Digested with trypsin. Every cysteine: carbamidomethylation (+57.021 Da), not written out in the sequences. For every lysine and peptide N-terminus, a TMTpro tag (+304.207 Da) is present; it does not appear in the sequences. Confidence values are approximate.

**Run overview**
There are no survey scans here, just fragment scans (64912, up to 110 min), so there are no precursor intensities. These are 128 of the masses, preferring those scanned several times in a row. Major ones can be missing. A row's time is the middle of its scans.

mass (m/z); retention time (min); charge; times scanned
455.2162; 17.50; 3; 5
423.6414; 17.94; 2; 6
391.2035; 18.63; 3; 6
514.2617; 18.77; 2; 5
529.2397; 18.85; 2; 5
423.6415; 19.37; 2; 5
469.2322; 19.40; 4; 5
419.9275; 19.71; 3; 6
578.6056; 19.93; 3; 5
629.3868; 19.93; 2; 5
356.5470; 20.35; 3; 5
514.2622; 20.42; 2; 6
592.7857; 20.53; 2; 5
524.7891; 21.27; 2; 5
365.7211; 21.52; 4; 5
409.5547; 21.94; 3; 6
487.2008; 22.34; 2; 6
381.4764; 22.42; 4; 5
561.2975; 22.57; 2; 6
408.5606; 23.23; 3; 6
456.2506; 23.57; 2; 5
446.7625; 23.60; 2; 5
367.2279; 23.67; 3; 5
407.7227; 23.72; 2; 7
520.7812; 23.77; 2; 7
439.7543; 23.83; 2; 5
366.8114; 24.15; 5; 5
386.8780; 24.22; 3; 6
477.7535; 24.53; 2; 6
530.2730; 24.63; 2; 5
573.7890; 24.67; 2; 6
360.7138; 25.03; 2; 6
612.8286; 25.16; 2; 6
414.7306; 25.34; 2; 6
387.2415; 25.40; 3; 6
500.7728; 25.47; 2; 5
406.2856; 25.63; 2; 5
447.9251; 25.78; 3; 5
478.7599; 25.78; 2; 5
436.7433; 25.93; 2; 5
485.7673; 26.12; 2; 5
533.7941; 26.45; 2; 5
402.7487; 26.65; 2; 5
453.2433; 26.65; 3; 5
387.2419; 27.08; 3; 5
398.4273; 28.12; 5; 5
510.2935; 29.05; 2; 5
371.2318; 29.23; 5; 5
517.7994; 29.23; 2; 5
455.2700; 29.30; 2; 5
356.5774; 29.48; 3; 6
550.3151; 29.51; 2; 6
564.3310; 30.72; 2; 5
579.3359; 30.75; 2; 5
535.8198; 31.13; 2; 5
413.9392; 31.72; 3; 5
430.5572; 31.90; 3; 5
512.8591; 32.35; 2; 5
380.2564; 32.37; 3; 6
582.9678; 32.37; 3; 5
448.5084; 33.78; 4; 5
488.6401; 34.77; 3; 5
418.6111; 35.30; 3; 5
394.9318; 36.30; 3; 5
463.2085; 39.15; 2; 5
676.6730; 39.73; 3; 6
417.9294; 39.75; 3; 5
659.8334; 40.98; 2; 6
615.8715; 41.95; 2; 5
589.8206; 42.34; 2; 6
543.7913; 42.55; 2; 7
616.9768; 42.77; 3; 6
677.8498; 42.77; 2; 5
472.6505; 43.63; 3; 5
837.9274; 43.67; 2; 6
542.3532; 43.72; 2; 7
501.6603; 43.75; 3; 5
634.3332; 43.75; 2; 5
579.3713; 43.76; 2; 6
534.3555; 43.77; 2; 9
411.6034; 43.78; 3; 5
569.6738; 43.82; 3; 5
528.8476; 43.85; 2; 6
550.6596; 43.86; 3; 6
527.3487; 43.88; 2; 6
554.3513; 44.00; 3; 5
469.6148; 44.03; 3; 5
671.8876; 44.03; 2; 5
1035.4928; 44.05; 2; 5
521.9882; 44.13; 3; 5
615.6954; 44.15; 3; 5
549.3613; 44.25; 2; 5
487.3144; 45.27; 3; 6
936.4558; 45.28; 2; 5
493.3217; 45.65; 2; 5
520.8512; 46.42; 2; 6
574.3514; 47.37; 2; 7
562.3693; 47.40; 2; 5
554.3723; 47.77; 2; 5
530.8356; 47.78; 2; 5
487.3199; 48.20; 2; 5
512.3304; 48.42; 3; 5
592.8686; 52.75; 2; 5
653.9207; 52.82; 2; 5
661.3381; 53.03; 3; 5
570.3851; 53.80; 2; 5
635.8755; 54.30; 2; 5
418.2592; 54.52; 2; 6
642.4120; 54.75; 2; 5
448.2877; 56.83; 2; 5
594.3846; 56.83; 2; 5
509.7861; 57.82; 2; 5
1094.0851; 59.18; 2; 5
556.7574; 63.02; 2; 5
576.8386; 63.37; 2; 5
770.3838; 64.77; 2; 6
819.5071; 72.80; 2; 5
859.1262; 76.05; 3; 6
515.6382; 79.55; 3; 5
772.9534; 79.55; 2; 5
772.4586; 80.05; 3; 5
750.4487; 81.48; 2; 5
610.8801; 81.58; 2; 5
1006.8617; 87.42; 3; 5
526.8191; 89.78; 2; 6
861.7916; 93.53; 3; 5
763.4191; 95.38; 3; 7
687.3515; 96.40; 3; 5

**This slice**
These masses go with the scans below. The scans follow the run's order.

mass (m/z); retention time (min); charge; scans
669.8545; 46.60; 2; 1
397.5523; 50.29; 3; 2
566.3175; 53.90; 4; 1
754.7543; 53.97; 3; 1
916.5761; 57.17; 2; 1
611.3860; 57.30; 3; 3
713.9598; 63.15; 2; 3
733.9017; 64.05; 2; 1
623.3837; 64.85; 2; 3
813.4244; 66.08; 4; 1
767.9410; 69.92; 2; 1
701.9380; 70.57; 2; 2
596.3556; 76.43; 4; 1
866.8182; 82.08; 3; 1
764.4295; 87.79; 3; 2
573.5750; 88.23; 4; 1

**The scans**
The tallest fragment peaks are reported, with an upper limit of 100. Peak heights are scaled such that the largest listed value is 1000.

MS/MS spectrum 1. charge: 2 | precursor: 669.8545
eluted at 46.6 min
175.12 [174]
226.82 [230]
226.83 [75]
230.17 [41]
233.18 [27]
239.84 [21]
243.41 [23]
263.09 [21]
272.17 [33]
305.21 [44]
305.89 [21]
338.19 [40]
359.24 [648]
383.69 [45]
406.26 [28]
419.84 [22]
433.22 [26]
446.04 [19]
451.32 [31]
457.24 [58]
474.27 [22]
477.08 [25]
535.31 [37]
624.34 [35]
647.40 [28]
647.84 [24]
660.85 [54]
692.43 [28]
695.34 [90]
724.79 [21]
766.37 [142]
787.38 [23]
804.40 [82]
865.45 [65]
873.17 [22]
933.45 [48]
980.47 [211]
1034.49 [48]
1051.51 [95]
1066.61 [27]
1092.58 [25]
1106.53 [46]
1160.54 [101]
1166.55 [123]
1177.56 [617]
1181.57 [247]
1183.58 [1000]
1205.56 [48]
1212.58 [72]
Assignment: TECAVDAIR (99%)
Peak labels: y_1+ 175.12; intact tag 305.21; y_3+ 359.24; b_1+ 406.26; y_4-NH3+ 457.24; y_4+ 474.27; b_2+ 535.31; prec-H2O++ 660.85; b_3+ 695.34; b_4+ 766.37; y_7-NH3+ 787.38; y_7+ 804.40; b_5+ 865.45; y_8+ 933.45; b_6+ 980.47; b_7+ 1051.51

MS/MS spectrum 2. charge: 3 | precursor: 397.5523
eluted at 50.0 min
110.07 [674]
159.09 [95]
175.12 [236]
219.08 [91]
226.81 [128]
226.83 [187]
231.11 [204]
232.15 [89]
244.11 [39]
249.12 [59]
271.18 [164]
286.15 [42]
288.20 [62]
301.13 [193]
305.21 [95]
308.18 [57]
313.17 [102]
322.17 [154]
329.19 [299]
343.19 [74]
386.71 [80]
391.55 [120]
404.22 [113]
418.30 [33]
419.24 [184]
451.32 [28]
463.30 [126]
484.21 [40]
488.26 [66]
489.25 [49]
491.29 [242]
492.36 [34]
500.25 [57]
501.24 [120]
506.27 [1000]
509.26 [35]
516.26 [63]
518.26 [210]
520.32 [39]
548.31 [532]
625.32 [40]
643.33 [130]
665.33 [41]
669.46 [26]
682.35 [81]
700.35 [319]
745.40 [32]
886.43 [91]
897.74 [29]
Assignment: WGHSMLR (99%)
Peak labels: imm H 110.07; imm W 159.09; y_1+ 175.12; internal-SM 219.08; y_2-NH3+ 271.18; y_2+ 288.20; intact tag 305.21; y_5-H2O++ 313.17; y_5++ 322.17; b_3++ 343.19; b_4++ 386.71; prec-H2O+++ 391.55; y_3+ 419.24; a_1+ 463.30; y_4-H2O+ 488.26; y_4-NH3+ 489.25; b_1+ 491.29; y_4+ 506.27; a_2+ 520.32; b_2+ 548.31; y_5-H2O+ 625.32; y_5+ 643.33; y_6-H2O+ 682.35; y_6+ 700.35

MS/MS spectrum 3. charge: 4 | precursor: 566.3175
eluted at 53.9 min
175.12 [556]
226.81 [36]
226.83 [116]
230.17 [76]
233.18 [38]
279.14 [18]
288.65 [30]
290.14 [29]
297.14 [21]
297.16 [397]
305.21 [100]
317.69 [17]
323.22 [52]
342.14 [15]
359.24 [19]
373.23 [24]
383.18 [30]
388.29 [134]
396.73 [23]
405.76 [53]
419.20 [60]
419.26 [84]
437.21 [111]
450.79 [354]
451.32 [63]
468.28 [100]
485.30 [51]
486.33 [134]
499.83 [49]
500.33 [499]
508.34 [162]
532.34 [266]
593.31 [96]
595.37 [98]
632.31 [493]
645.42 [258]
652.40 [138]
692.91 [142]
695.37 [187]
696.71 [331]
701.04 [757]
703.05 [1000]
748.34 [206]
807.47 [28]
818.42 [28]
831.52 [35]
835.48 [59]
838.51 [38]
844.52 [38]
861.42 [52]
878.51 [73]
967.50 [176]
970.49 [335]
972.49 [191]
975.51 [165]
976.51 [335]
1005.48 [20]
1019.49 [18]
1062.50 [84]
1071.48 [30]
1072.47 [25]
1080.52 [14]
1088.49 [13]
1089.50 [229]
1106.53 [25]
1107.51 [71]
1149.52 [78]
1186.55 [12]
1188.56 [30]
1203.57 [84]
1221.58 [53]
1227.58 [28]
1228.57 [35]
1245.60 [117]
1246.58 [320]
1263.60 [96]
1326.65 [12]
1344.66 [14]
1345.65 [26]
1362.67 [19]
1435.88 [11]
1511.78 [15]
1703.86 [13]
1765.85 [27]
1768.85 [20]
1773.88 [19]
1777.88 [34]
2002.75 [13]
Assignment: YKVPSGGSLGDRFDR (99%)
Peak labels: y_1+ 175.12; y_4-NH3++ 288.65; y_2+ 290.14; y_4++ 297.16; intact tag 305.21; y_6++ 383.18; y_3-H2O+ 419.20; y_3+ 437.21; b_2++ 450.79; b_1+ 468.28; b_3++ 500.33; y_4+ 593.31; y_12++ 632.31; b_8++ 692.91; b_14+++ 696.71; y_6-NH3+ 748.34; b_11++ 835.48; y_7-NH3+ 861.42; y_9-NH3+ 1005.48; y_10-NH3+ 1062.50; y_11-NH3+ 1149.52; y_12-H2O+ 1245.60; y_12-NH3+ 1246.58; y_12+ 1263.60; y_13-H2O+ 1344.66; y_13-NH3+ 1345.65; y_13+ 1362.67
Probable co-eluting peptide: NIIVSGGTGSGK (3+), giving y_1+ 451.32; y_2+ 508.34; b_2+ 532.34; y_3+ 595.37; b_3+ 645.42; y_4+ 652.40; b_5+ 831.52

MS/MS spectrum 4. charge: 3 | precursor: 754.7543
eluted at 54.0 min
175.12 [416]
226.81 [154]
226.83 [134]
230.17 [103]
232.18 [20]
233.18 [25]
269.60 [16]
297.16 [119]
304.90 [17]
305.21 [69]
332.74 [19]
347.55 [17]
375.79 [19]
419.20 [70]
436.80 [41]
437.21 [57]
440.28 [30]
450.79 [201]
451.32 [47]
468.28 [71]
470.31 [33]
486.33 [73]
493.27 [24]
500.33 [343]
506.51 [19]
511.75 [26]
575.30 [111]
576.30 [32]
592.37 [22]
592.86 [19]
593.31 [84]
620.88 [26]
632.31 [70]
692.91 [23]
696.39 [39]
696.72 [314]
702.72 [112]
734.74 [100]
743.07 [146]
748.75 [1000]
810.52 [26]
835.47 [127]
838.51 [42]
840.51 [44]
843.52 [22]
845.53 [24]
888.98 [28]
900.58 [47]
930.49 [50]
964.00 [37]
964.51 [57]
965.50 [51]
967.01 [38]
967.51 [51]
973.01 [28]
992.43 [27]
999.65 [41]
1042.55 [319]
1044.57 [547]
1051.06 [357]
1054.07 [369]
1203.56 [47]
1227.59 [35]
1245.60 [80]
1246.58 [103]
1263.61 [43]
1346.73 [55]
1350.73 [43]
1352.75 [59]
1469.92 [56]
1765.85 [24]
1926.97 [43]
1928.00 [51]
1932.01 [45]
Same neutral mass as scan 3, in a different charge state and at about the same time. Shared peaks include scan 3's b_8++, b_11++, y_1+, y_3+, y_4+, y_4++, y_12+ and y_12++.
Assignment: YKVPSGGSLGDRFDR (99%)
Peak labels: y_1+ 175.12; y_4++ 297.16; intact tag 305.21; y_3-H2O+ 419.20; y_3+ 437.21; a_1+ 440.28; b_2++ 450.79; b_1+ 468.28; b_3++ 500.33; y_9++ 511.75; y_4-H2O+ 575.30; b_5++ 592.37; y_4+ 593.31; b_6++ 620.88; y_12++ 632.31; b_8++ 692.91; prec-H2O+++ 748.75; b_11++ 835.47; y_14-H2O++ 888.98; b_2+ 900.58; b_3+ 999.65; b_14++ 1044.57; y_12-H2O+ 1245.60; y_12-NH3+ 1246.58; y_12+ 1263.61

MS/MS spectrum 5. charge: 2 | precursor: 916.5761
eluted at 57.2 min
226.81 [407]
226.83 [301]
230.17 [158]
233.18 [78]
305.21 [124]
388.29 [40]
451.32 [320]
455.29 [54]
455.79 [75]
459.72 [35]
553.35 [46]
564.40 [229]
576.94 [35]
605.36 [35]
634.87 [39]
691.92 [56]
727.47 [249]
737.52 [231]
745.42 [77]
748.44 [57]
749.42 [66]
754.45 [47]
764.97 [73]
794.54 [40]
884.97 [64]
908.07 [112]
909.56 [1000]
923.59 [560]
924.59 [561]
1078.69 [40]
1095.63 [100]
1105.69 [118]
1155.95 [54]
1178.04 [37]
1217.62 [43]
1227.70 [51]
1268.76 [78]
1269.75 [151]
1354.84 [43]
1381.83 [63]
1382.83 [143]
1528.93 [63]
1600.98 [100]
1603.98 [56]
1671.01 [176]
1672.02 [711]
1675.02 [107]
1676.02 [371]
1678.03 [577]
Assignment: KGDPVYLK (99%)
Peak labels: intact tag 305.21; y_1+ 451.32; b_5++ 553.35; y_2+ 564.40; b_6++ 634.87; y_3+ 727.47; b_1+ 737.52; b_2+ 794.54; b_3+ 909.56; y_5+ 923.59; y_5+ 13C 924.59; y_7+ 1095.63; b_5+ 1105.69; b_6+ 1268.76; b_7+ 1381.83

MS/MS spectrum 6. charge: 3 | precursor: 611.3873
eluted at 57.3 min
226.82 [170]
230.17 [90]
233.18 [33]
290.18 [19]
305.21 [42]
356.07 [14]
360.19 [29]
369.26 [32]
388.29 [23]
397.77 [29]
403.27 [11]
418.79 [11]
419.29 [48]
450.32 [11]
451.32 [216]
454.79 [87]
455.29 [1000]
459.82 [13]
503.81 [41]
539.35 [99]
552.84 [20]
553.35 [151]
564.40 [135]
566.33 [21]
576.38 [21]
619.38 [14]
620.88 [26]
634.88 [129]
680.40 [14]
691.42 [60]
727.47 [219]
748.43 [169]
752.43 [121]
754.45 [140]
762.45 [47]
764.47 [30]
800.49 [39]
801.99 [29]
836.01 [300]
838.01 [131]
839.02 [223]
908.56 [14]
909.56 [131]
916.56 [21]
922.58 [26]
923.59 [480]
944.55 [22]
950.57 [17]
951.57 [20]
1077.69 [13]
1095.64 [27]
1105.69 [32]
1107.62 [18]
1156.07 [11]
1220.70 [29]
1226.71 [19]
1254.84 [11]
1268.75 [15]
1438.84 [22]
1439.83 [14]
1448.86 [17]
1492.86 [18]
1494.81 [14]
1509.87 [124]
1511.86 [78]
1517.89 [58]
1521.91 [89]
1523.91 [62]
Same neutral mass as scan 5, at another charge and at about the same time. The peaks in common include that scan's b_5++, b_6+, b_6++, y_1+, y_2+, y_3+, y_5+ and y_7+.
Assignment: KGDPVYLK (99%)
Peak labels: intact tag 305.21; internal-PVY 360.19; b_1++ 369.26; b_2++ 397.77; y_1+ 451.32; b_3++ 455.29; b_4++ 503.81; b_5++ 553.35; y_2+ 564.40; b_6++ 634.88; b_7++ 691.42; y_3+ 727.47; b_3+ 909.56; y_5+ 923.59; a_5+ 1077.69; y_7+ 1095.64; b_5+ 1105.69; b_6+ 1268.75

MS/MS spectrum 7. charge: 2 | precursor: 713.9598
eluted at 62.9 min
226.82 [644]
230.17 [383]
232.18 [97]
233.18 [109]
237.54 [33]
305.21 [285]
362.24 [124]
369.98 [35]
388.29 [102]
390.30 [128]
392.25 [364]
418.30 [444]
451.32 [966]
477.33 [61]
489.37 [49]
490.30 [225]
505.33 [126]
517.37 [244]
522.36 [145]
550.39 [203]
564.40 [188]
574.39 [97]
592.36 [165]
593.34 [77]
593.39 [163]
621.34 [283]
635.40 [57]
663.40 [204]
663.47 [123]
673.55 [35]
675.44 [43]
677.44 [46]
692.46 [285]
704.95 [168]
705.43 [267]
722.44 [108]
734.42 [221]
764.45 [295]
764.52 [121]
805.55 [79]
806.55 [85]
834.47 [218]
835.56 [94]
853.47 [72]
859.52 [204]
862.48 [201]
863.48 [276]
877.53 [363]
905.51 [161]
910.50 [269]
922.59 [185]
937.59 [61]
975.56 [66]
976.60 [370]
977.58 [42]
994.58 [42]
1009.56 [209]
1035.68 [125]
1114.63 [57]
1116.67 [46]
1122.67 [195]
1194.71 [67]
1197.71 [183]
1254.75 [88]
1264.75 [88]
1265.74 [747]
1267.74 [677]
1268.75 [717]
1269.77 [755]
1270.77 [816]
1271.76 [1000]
Assignment: SISATLVK (99%)
Peak labels: intact tag 305.21; b_1+ 392.25; y_1+ 451.32; a_2+ 477.33; b_2+ 505.33; y_2+ 550.39; b_3+ 592.36; a_4+ 635.40; b_4+ 663.40; y_3+ 663.47; prec-H2O++ 704.95; b_5+ 764.45; y_4+ 764.52; y_5+ 835.56; b_6-H2O+ 859.52; b_6+ 877.53; y_6+ 922.59; b_7+ 976.60; y_7+ 1035.68
Probable co-eluting peptide: GQMIQLK (2+), giving b_2+ 490.30; y_2+ 564.40; b_3+ 621.34; y_3+ 692.46; b_4+ 734.42; y_4+ 805.55; b_5+ 862.48; b_6+ 975.56

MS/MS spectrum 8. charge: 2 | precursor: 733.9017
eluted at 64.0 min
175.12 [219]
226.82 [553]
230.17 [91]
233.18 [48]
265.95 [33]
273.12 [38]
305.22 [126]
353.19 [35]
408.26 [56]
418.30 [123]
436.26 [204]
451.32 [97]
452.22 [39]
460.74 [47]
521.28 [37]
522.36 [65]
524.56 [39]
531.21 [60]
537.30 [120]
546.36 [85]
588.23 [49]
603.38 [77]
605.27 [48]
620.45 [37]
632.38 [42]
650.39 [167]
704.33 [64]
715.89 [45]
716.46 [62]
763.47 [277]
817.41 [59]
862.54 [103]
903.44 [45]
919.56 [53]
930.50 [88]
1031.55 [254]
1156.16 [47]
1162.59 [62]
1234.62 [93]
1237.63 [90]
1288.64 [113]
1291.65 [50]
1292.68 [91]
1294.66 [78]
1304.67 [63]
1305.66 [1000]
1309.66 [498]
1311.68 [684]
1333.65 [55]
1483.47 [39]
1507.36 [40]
Assignment: MTILVGNSGDR (99%)
Peak labels: y_1+ 175.12; y_2-NH3+ 273.12; intact tag 305.22; a_1+ 408.26; b_1+ 436.26; y_5-NH3+ 531.21; b_2+ 537.30; y_6-NH3+ 588.23; y_6+ 605.27; b_3-H2O+ 632.38; b_3+ 650.39; y_7+ 704.33; b_4+ 763.47; y_8+ 817.41; b_5+ 862.54; b_6+ 919.56; y_9+ 930.50; y_10+ 1031.55; b_10+ 1292.68

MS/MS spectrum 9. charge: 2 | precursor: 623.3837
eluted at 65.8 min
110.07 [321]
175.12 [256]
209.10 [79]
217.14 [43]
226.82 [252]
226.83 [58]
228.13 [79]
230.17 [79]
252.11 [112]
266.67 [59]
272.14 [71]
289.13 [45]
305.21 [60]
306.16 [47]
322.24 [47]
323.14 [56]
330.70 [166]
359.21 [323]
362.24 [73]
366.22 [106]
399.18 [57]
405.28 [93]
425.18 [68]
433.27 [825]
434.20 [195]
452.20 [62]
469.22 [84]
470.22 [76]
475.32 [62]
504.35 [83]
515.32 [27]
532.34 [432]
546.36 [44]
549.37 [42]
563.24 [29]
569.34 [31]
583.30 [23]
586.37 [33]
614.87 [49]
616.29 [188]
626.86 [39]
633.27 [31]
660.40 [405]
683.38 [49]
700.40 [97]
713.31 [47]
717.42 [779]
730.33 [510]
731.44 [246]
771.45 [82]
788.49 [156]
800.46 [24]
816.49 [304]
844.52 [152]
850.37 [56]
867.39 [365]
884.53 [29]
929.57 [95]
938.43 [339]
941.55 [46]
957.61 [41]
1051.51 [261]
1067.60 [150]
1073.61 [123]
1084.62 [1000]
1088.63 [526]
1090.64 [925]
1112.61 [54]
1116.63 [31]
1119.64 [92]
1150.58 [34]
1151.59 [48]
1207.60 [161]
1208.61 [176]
Assignment: GIANALLNR (90%)
Peak labels: y_1+ 175.12; y_2-NH3+ 272.14; intact tag 305.21; b_1+ 362.24; b_2+ 475.32; b_3+ 546.36; y_5-NH3+ 569.34; y_5+ 586.37; prec-NH3++ 614.87; b_4+ 660.40; y_6-NH3+ 683.38; b_5+ 731.44; y_7+ 771.45; b_6+ 844.52; y_8+ 884.53; b_7+ 957.61
Probable co-eluting peptide: QVQGVLAHNFYMR (3+), giving y_2+ 306.16; y_3+ 469.22; b_2+ 532.34; y_4+ 616.29; b_4+ 717.42; y_5+ 730.33; b_5+ 816.49; y_6+ 867.39; b_6+ 929.57; y_7+ 938.43; y_8+ 1051.51; y_9+ 1150.58; y_10+ 1207.60

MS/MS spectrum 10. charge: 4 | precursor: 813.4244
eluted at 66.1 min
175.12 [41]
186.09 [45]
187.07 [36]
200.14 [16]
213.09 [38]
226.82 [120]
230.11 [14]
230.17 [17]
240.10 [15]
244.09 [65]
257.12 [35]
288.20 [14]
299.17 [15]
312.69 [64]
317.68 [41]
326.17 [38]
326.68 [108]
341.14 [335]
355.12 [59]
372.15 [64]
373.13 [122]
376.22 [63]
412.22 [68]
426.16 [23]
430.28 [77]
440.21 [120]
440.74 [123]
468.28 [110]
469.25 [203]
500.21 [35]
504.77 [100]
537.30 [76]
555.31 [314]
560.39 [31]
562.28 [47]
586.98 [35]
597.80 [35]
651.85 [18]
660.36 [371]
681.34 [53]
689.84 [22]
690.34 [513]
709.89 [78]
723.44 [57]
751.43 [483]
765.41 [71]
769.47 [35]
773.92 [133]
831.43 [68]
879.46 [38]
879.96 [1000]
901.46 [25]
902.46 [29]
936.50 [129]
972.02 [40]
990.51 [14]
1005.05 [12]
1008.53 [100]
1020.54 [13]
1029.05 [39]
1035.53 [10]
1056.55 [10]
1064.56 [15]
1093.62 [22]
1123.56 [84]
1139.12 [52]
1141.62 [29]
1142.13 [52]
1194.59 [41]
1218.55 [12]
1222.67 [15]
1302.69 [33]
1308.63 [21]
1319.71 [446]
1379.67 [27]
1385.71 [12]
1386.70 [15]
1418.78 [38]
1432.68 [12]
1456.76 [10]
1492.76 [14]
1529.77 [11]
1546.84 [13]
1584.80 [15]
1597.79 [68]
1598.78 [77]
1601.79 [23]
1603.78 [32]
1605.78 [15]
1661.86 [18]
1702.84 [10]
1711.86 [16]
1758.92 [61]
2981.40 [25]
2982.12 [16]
Assignment: YSPVEGADANALPDQVPEEVKEER (99%)
Peak labels: y_1+ 175.12; internal-AN 186.09; internal-EG 187.07; internal-PD 213.09; internal-DQ 244.09; internal-ANA 257.12; internal-NAL 299.17; internal-PVE 326.17; internal-PDQ 341.14; internal-ADAN 372.15; internal-EGAD 373.13; internal-PDQV 440.21; b_1+ 468.28; b_2-H2O+ 537.30; b_2+ 555.31; y_12+++ 586.98; y_8-NH3++ 651.85; y_8++ 660.36; y_9++ 709.89; a_4+ 723.44; b_4+ 751.43; y_10-NH3++ 765.41; y_10++ 773.92; y_11++ 831.43; y_12++ 879.96; y_13++ 936.50; y_14++ 972.02; b_7-H2O+ 990.51; b_7+ 1008.53; y_15-NH3++ 1020.54; y_15++ 1029.05; y_16++ 1064.56; y_6+ 1093.62; b_8+ 1123.56; b_9+ 1194.59; y_7+ 1222.67; y_8-NH3+ 1302.69; b_10+ 1308.63; y_8+ 1319.71; b_11+ 1379.67; y_9+ 1418.78; b_12+ 1492.76; b_23-H2O++ 1529.77; y_10+ 1546.84; y_11+ 1661.86; y_12+ 1758.92

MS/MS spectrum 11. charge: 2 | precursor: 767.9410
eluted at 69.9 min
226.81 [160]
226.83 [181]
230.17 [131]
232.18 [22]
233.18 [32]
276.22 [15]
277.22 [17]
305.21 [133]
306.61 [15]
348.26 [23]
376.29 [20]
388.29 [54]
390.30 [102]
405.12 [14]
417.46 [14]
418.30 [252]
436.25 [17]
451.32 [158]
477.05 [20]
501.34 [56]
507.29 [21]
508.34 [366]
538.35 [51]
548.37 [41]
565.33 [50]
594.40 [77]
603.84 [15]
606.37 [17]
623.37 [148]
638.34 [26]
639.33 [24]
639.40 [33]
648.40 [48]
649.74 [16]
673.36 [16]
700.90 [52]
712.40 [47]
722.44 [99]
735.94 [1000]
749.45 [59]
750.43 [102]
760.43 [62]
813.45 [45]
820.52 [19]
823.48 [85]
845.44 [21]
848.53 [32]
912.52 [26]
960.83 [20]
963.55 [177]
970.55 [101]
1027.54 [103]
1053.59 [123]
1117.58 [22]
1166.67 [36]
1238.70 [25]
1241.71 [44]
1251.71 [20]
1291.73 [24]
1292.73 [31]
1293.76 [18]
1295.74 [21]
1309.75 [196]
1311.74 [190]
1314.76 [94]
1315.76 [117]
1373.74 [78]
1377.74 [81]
Assignment: LM(+15.99)FTVDGK (99%)
Peak labels: intact tag 305.21; a_1+ 390.30; b_1+ 418.30; y_1+ 451.32; b_2-CH4SO+ 501.34; y_2+ 508.34; b_2+ 565.33; y_3+ 623.37; b_3-CH4SO+ 648.40; b_3+ 712.40; y_4+ 722.44; prec-CH4SO++ 735.94; b_4-CH4SO+ 749.45; b_4+ 813.45; y_5+ 823.48; b_5+ 912.52; b_6-CH4SO+ 963.55; y_6+ 970.55; b_6+ 1027.54; y_7-CH4SO+ 1053.59; y_7+ 1117.58

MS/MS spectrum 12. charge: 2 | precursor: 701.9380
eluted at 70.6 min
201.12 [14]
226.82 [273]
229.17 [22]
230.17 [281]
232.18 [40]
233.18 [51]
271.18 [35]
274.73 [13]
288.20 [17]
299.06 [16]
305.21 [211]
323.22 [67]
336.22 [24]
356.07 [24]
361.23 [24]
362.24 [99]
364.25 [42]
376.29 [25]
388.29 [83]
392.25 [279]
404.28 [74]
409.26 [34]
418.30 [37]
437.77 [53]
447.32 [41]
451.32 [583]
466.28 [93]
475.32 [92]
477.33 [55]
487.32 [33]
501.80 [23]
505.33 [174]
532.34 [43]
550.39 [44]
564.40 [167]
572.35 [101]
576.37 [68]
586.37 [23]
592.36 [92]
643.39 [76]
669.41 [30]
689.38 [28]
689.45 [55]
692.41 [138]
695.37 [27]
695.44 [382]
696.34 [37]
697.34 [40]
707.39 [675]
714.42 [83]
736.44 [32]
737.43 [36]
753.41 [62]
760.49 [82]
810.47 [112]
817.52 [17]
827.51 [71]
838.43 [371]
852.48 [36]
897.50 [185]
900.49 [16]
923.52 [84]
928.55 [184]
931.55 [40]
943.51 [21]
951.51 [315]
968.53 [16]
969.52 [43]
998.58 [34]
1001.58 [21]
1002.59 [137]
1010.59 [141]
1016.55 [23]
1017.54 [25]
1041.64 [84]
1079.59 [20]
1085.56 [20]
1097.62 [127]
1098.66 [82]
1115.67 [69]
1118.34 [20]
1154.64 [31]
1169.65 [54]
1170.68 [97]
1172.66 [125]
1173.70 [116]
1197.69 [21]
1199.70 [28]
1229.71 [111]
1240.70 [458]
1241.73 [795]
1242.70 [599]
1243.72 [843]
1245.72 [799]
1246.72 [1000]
Assignment: GITLAGGGALIR (90%)
Peak labels: y_2-NH3+ 271.18; y_2+ 288.20; intact tag 305.21; b_1+ 362.24; a_2+ 447.32; b_2+ 475.32; b_3+ 576.37; y_6+ 586.37; y_7+ 643.39; b_4+ 689.45; y_8+ 714.42; b_5+ 760.49; y_9-NH3+ 810.47; b_6+ 817.52; y_9+ 827.51; y_10+ 928.55; b_8+ 931.55; b_9+ 1002.59; y_11+ 1041.64; b_10+ 1115.67
Probable co-eluting peptide: SLSDMLK (2+), giving y_1+ 451.32; b_2+ 505.33; y_2+ 564.40; b_3+ 592.36; y_3+ 695.44; b_4+ 707.39; b_5+ 838.43; y_5+ 897.50; b_6+ 951.51; y_6+ 1010.59

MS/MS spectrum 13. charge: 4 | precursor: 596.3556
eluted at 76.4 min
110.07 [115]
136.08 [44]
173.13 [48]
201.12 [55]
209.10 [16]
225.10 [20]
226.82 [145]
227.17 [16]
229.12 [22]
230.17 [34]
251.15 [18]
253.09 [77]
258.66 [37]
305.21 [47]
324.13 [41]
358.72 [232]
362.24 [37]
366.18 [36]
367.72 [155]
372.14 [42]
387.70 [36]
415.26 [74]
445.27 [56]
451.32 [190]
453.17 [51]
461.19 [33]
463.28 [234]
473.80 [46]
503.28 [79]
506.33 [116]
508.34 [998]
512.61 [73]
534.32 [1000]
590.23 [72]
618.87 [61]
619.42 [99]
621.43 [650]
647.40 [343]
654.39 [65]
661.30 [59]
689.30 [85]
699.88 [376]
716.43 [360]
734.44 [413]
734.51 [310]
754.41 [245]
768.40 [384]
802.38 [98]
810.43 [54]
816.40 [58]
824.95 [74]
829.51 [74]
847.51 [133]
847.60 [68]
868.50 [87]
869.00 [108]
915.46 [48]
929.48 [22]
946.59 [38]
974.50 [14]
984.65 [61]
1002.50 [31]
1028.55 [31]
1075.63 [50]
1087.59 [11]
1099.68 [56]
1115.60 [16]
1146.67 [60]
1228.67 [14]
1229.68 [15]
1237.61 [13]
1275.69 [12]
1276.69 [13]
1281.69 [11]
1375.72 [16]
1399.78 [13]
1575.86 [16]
Assignment: GTAISLVEAHDHLLLGK (99%)
Peak labels: imm H 110.07; internal-IS-CO 173.13; internal-IS 201.12; internal-AH 209.10; internal-HD-CO 225.10; internal-LL 227.17; internal-VE 229.12; internal-HL 251.15; internal-HD 253.09; intact tag 305.21; internal-AHD 324.13; b_1+ 362.24; internal-DHL 366.18; b_2-H2O+ 445.27; y_1+ 451.32; internal-EAHD 453.17; internal-AHDH 461.19; b_2+ 463.28; a_3+ 506.33; y_2+ 508.34; b_12+++ 512.61; b_3+ 534.32; y_8++ 618.87; y_3+ 621.43; b_4+ 647.40; y_9++ 654.39; b_11++ 699.88; b_5-H2O+ 716.43; b_5+ 734.44; y_4+ 734.51; b_12++ 768.40; b_13++ 824.95; b_6-H2O+ 829.51; y_5+ 847.60; y_13++ 868.50; y_13++ 13C 869.00; b_7+ 946.59; y_6+ 984.65; b_8+ 1075.63; y_7+ 1099.68; b_9+ 1146.67

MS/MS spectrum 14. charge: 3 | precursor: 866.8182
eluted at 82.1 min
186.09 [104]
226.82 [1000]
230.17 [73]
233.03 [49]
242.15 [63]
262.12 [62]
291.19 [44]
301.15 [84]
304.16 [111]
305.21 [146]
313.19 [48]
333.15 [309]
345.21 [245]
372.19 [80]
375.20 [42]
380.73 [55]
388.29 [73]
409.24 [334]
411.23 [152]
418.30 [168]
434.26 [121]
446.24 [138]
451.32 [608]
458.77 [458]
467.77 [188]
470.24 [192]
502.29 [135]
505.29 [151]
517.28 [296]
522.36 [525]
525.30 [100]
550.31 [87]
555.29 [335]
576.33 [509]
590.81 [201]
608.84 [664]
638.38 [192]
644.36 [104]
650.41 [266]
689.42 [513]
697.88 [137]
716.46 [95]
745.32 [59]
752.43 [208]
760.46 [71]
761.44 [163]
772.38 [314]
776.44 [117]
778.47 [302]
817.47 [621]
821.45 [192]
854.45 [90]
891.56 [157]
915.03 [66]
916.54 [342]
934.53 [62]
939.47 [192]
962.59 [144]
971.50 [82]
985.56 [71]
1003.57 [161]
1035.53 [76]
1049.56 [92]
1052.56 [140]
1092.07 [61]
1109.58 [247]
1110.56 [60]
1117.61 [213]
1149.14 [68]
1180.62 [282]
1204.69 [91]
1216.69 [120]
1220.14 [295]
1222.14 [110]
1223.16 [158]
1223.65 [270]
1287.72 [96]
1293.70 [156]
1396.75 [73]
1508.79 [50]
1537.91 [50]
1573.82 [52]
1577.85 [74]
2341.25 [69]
Assignment: EAAIQVSNVAIFNAATGKAD (99%)
Peak labels: internal-VSN 301.15; intact tag 305.21; internal-AIQ 313.19; internal-FNA 333.15; internal-SNVA 372.19; internal-IFN 375.20; b_1+ 434.26; internal-AIFN 446.24; b_2+ 505.29; y_8-H2O++ 517.28; b_3+ 576.33; y_9-H2O++ 590.81; b_4+ 689.42; b_5+ 817.47; b_6+ 916.54; b_7-H2O+ 985.56; b_7+ 1003.57; b_8+ 1117.61; y_9-H2O+ 1180.62; b_9+ 1216.69; b_10+ 1287.72; y_10-H2O+ 1293.70; y_13-H2O+ 1577.85

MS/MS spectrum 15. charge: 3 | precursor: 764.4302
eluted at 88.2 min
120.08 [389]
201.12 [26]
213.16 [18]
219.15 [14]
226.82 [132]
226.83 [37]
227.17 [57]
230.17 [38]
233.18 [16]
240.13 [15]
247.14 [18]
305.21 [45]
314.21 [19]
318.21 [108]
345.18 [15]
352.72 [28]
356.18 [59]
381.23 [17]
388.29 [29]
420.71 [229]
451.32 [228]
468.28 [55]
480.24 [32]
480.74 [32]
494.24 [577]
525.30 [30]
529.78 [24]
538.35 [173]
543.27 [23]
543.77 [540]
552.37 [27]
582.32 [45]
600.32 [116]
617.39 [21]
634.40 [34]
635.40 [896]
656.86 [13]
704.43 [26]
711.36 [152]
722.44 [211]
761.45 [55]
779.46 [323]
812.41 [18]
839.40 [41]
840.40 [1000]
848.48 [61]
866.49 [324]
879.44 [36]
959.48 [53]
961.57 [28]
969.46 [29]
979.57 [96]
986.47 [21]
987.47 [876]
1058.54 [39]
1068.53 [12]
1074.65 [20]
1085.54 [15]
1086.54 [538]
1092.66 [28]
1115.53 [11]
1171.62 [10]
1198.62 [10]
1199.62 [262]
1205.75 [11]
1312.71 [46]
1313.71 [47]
Assignment: YGGEEFVLLLSGSPSK (99%)
Peak labels: imm F 120.08; internal-LS 201.12; internal-VL 213.16; internal-FV-CO 219.15; internal-LL 227.17; internal-FV 247.14; intact tag 305.21; internal-LLS 314.21; y_3++ 318.21; internal-LSGS 345.18; y_4-H2O++ 352.72; y_5-H2O++ 381.23; y_1+ 451.32; b_1+ 468.28; b_2+ 525.30; y_2+ 538.35; b_3+ 582.32; y_3-H2O+ 617.39; y_3+ 635.40; y_4-H2O+ 704.43; b_4+ 711.36; y_4+ 722.44; y_5-H2O+ 761.45; y_5+ 779.46; a_5+ 812.41; b_5+ 840.40; y_6-H2O+ 848.48; y_6+ 866.49; a_6+ 959.48; y_7-H2O+ 961.57; b_6-H2O+ 969.46; y_7+ 979.57; b_6+ 987.47; a_7+ 1058.54; b_7-H2O+ 1068.53; y_8-H2O+ 1074.65; b_7+ 1086.54; y_8+ 1092.66; a_8+ 1171.62; b_8+ 1199.62; y_9+ 1205.75; b_9+ 1312.71; b_9+ 13C 1313.71

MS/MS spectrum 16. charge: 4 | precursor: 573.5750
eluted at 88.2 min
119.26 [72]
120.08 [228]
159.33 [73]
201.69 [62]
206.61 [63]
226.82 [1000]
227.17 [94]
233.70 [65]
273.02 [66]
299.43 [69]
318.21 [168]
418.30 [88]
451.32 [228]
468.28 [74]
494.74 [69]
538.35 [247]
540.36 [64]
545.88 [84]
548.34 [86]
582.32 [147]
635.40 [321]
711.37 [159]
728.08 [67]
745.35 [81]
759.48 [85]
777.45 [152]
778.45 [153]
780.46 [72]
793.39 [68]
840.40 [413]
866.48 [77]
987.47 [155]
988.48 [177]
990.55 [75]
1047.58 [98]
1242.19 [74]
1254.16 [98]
The same neutral mass as scan 15, at another charge and at about the same time. Shared peaks include scan 15's b_4+, b_5+, b_6+, y_1+, y_2+, y_3+, y_3++ and y_6+.
Assignment: YGGEEFVLLLSGSPSK (99%)
Peak labels: imm F 120.08; internal-LL 227.17; y_3++ 318.21; y_1+ 451.32; b_1+ 468.28; y_2+ 538.35; b_3+ 582.32; y_3+ 635.40; b_4+ 711.37; b_5+ 840.40; y_6+ 866.48; b_6+ 987.47; b_6+ 13C 988.48

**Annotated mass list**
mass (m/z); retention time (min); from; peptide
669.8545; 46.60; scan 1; TECAVDAIR
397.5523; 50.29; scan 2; WGHSMLR
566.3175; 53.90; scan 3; YKVPSGGSLGDRFDR
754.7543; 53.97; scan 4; YKVPSGGSLGDRFDR
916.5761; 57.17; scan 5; KGDPVYLK
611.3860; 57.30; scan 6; KGDPVYLK
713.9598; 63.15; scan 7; SISATLVK
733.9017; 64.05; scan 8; MTILVGNSGDR
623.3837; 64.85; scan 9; GIANALLNR
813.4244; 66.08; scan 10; YSPVEGADANALPDQVPEEVKEER
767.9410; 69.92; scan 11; LM(+15.99)FTVDGK
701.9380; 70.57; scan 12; GITLAGGGALIR
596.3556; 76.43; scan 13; GTAISLVEAHDHLLLGK
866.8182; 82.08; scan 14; EAAIQVSNVAIFNAATGKAD
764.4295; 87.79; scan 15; YGGEEFVLLLSGSPSK
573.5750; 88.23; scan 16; YGGEEFVLLLSGSPSK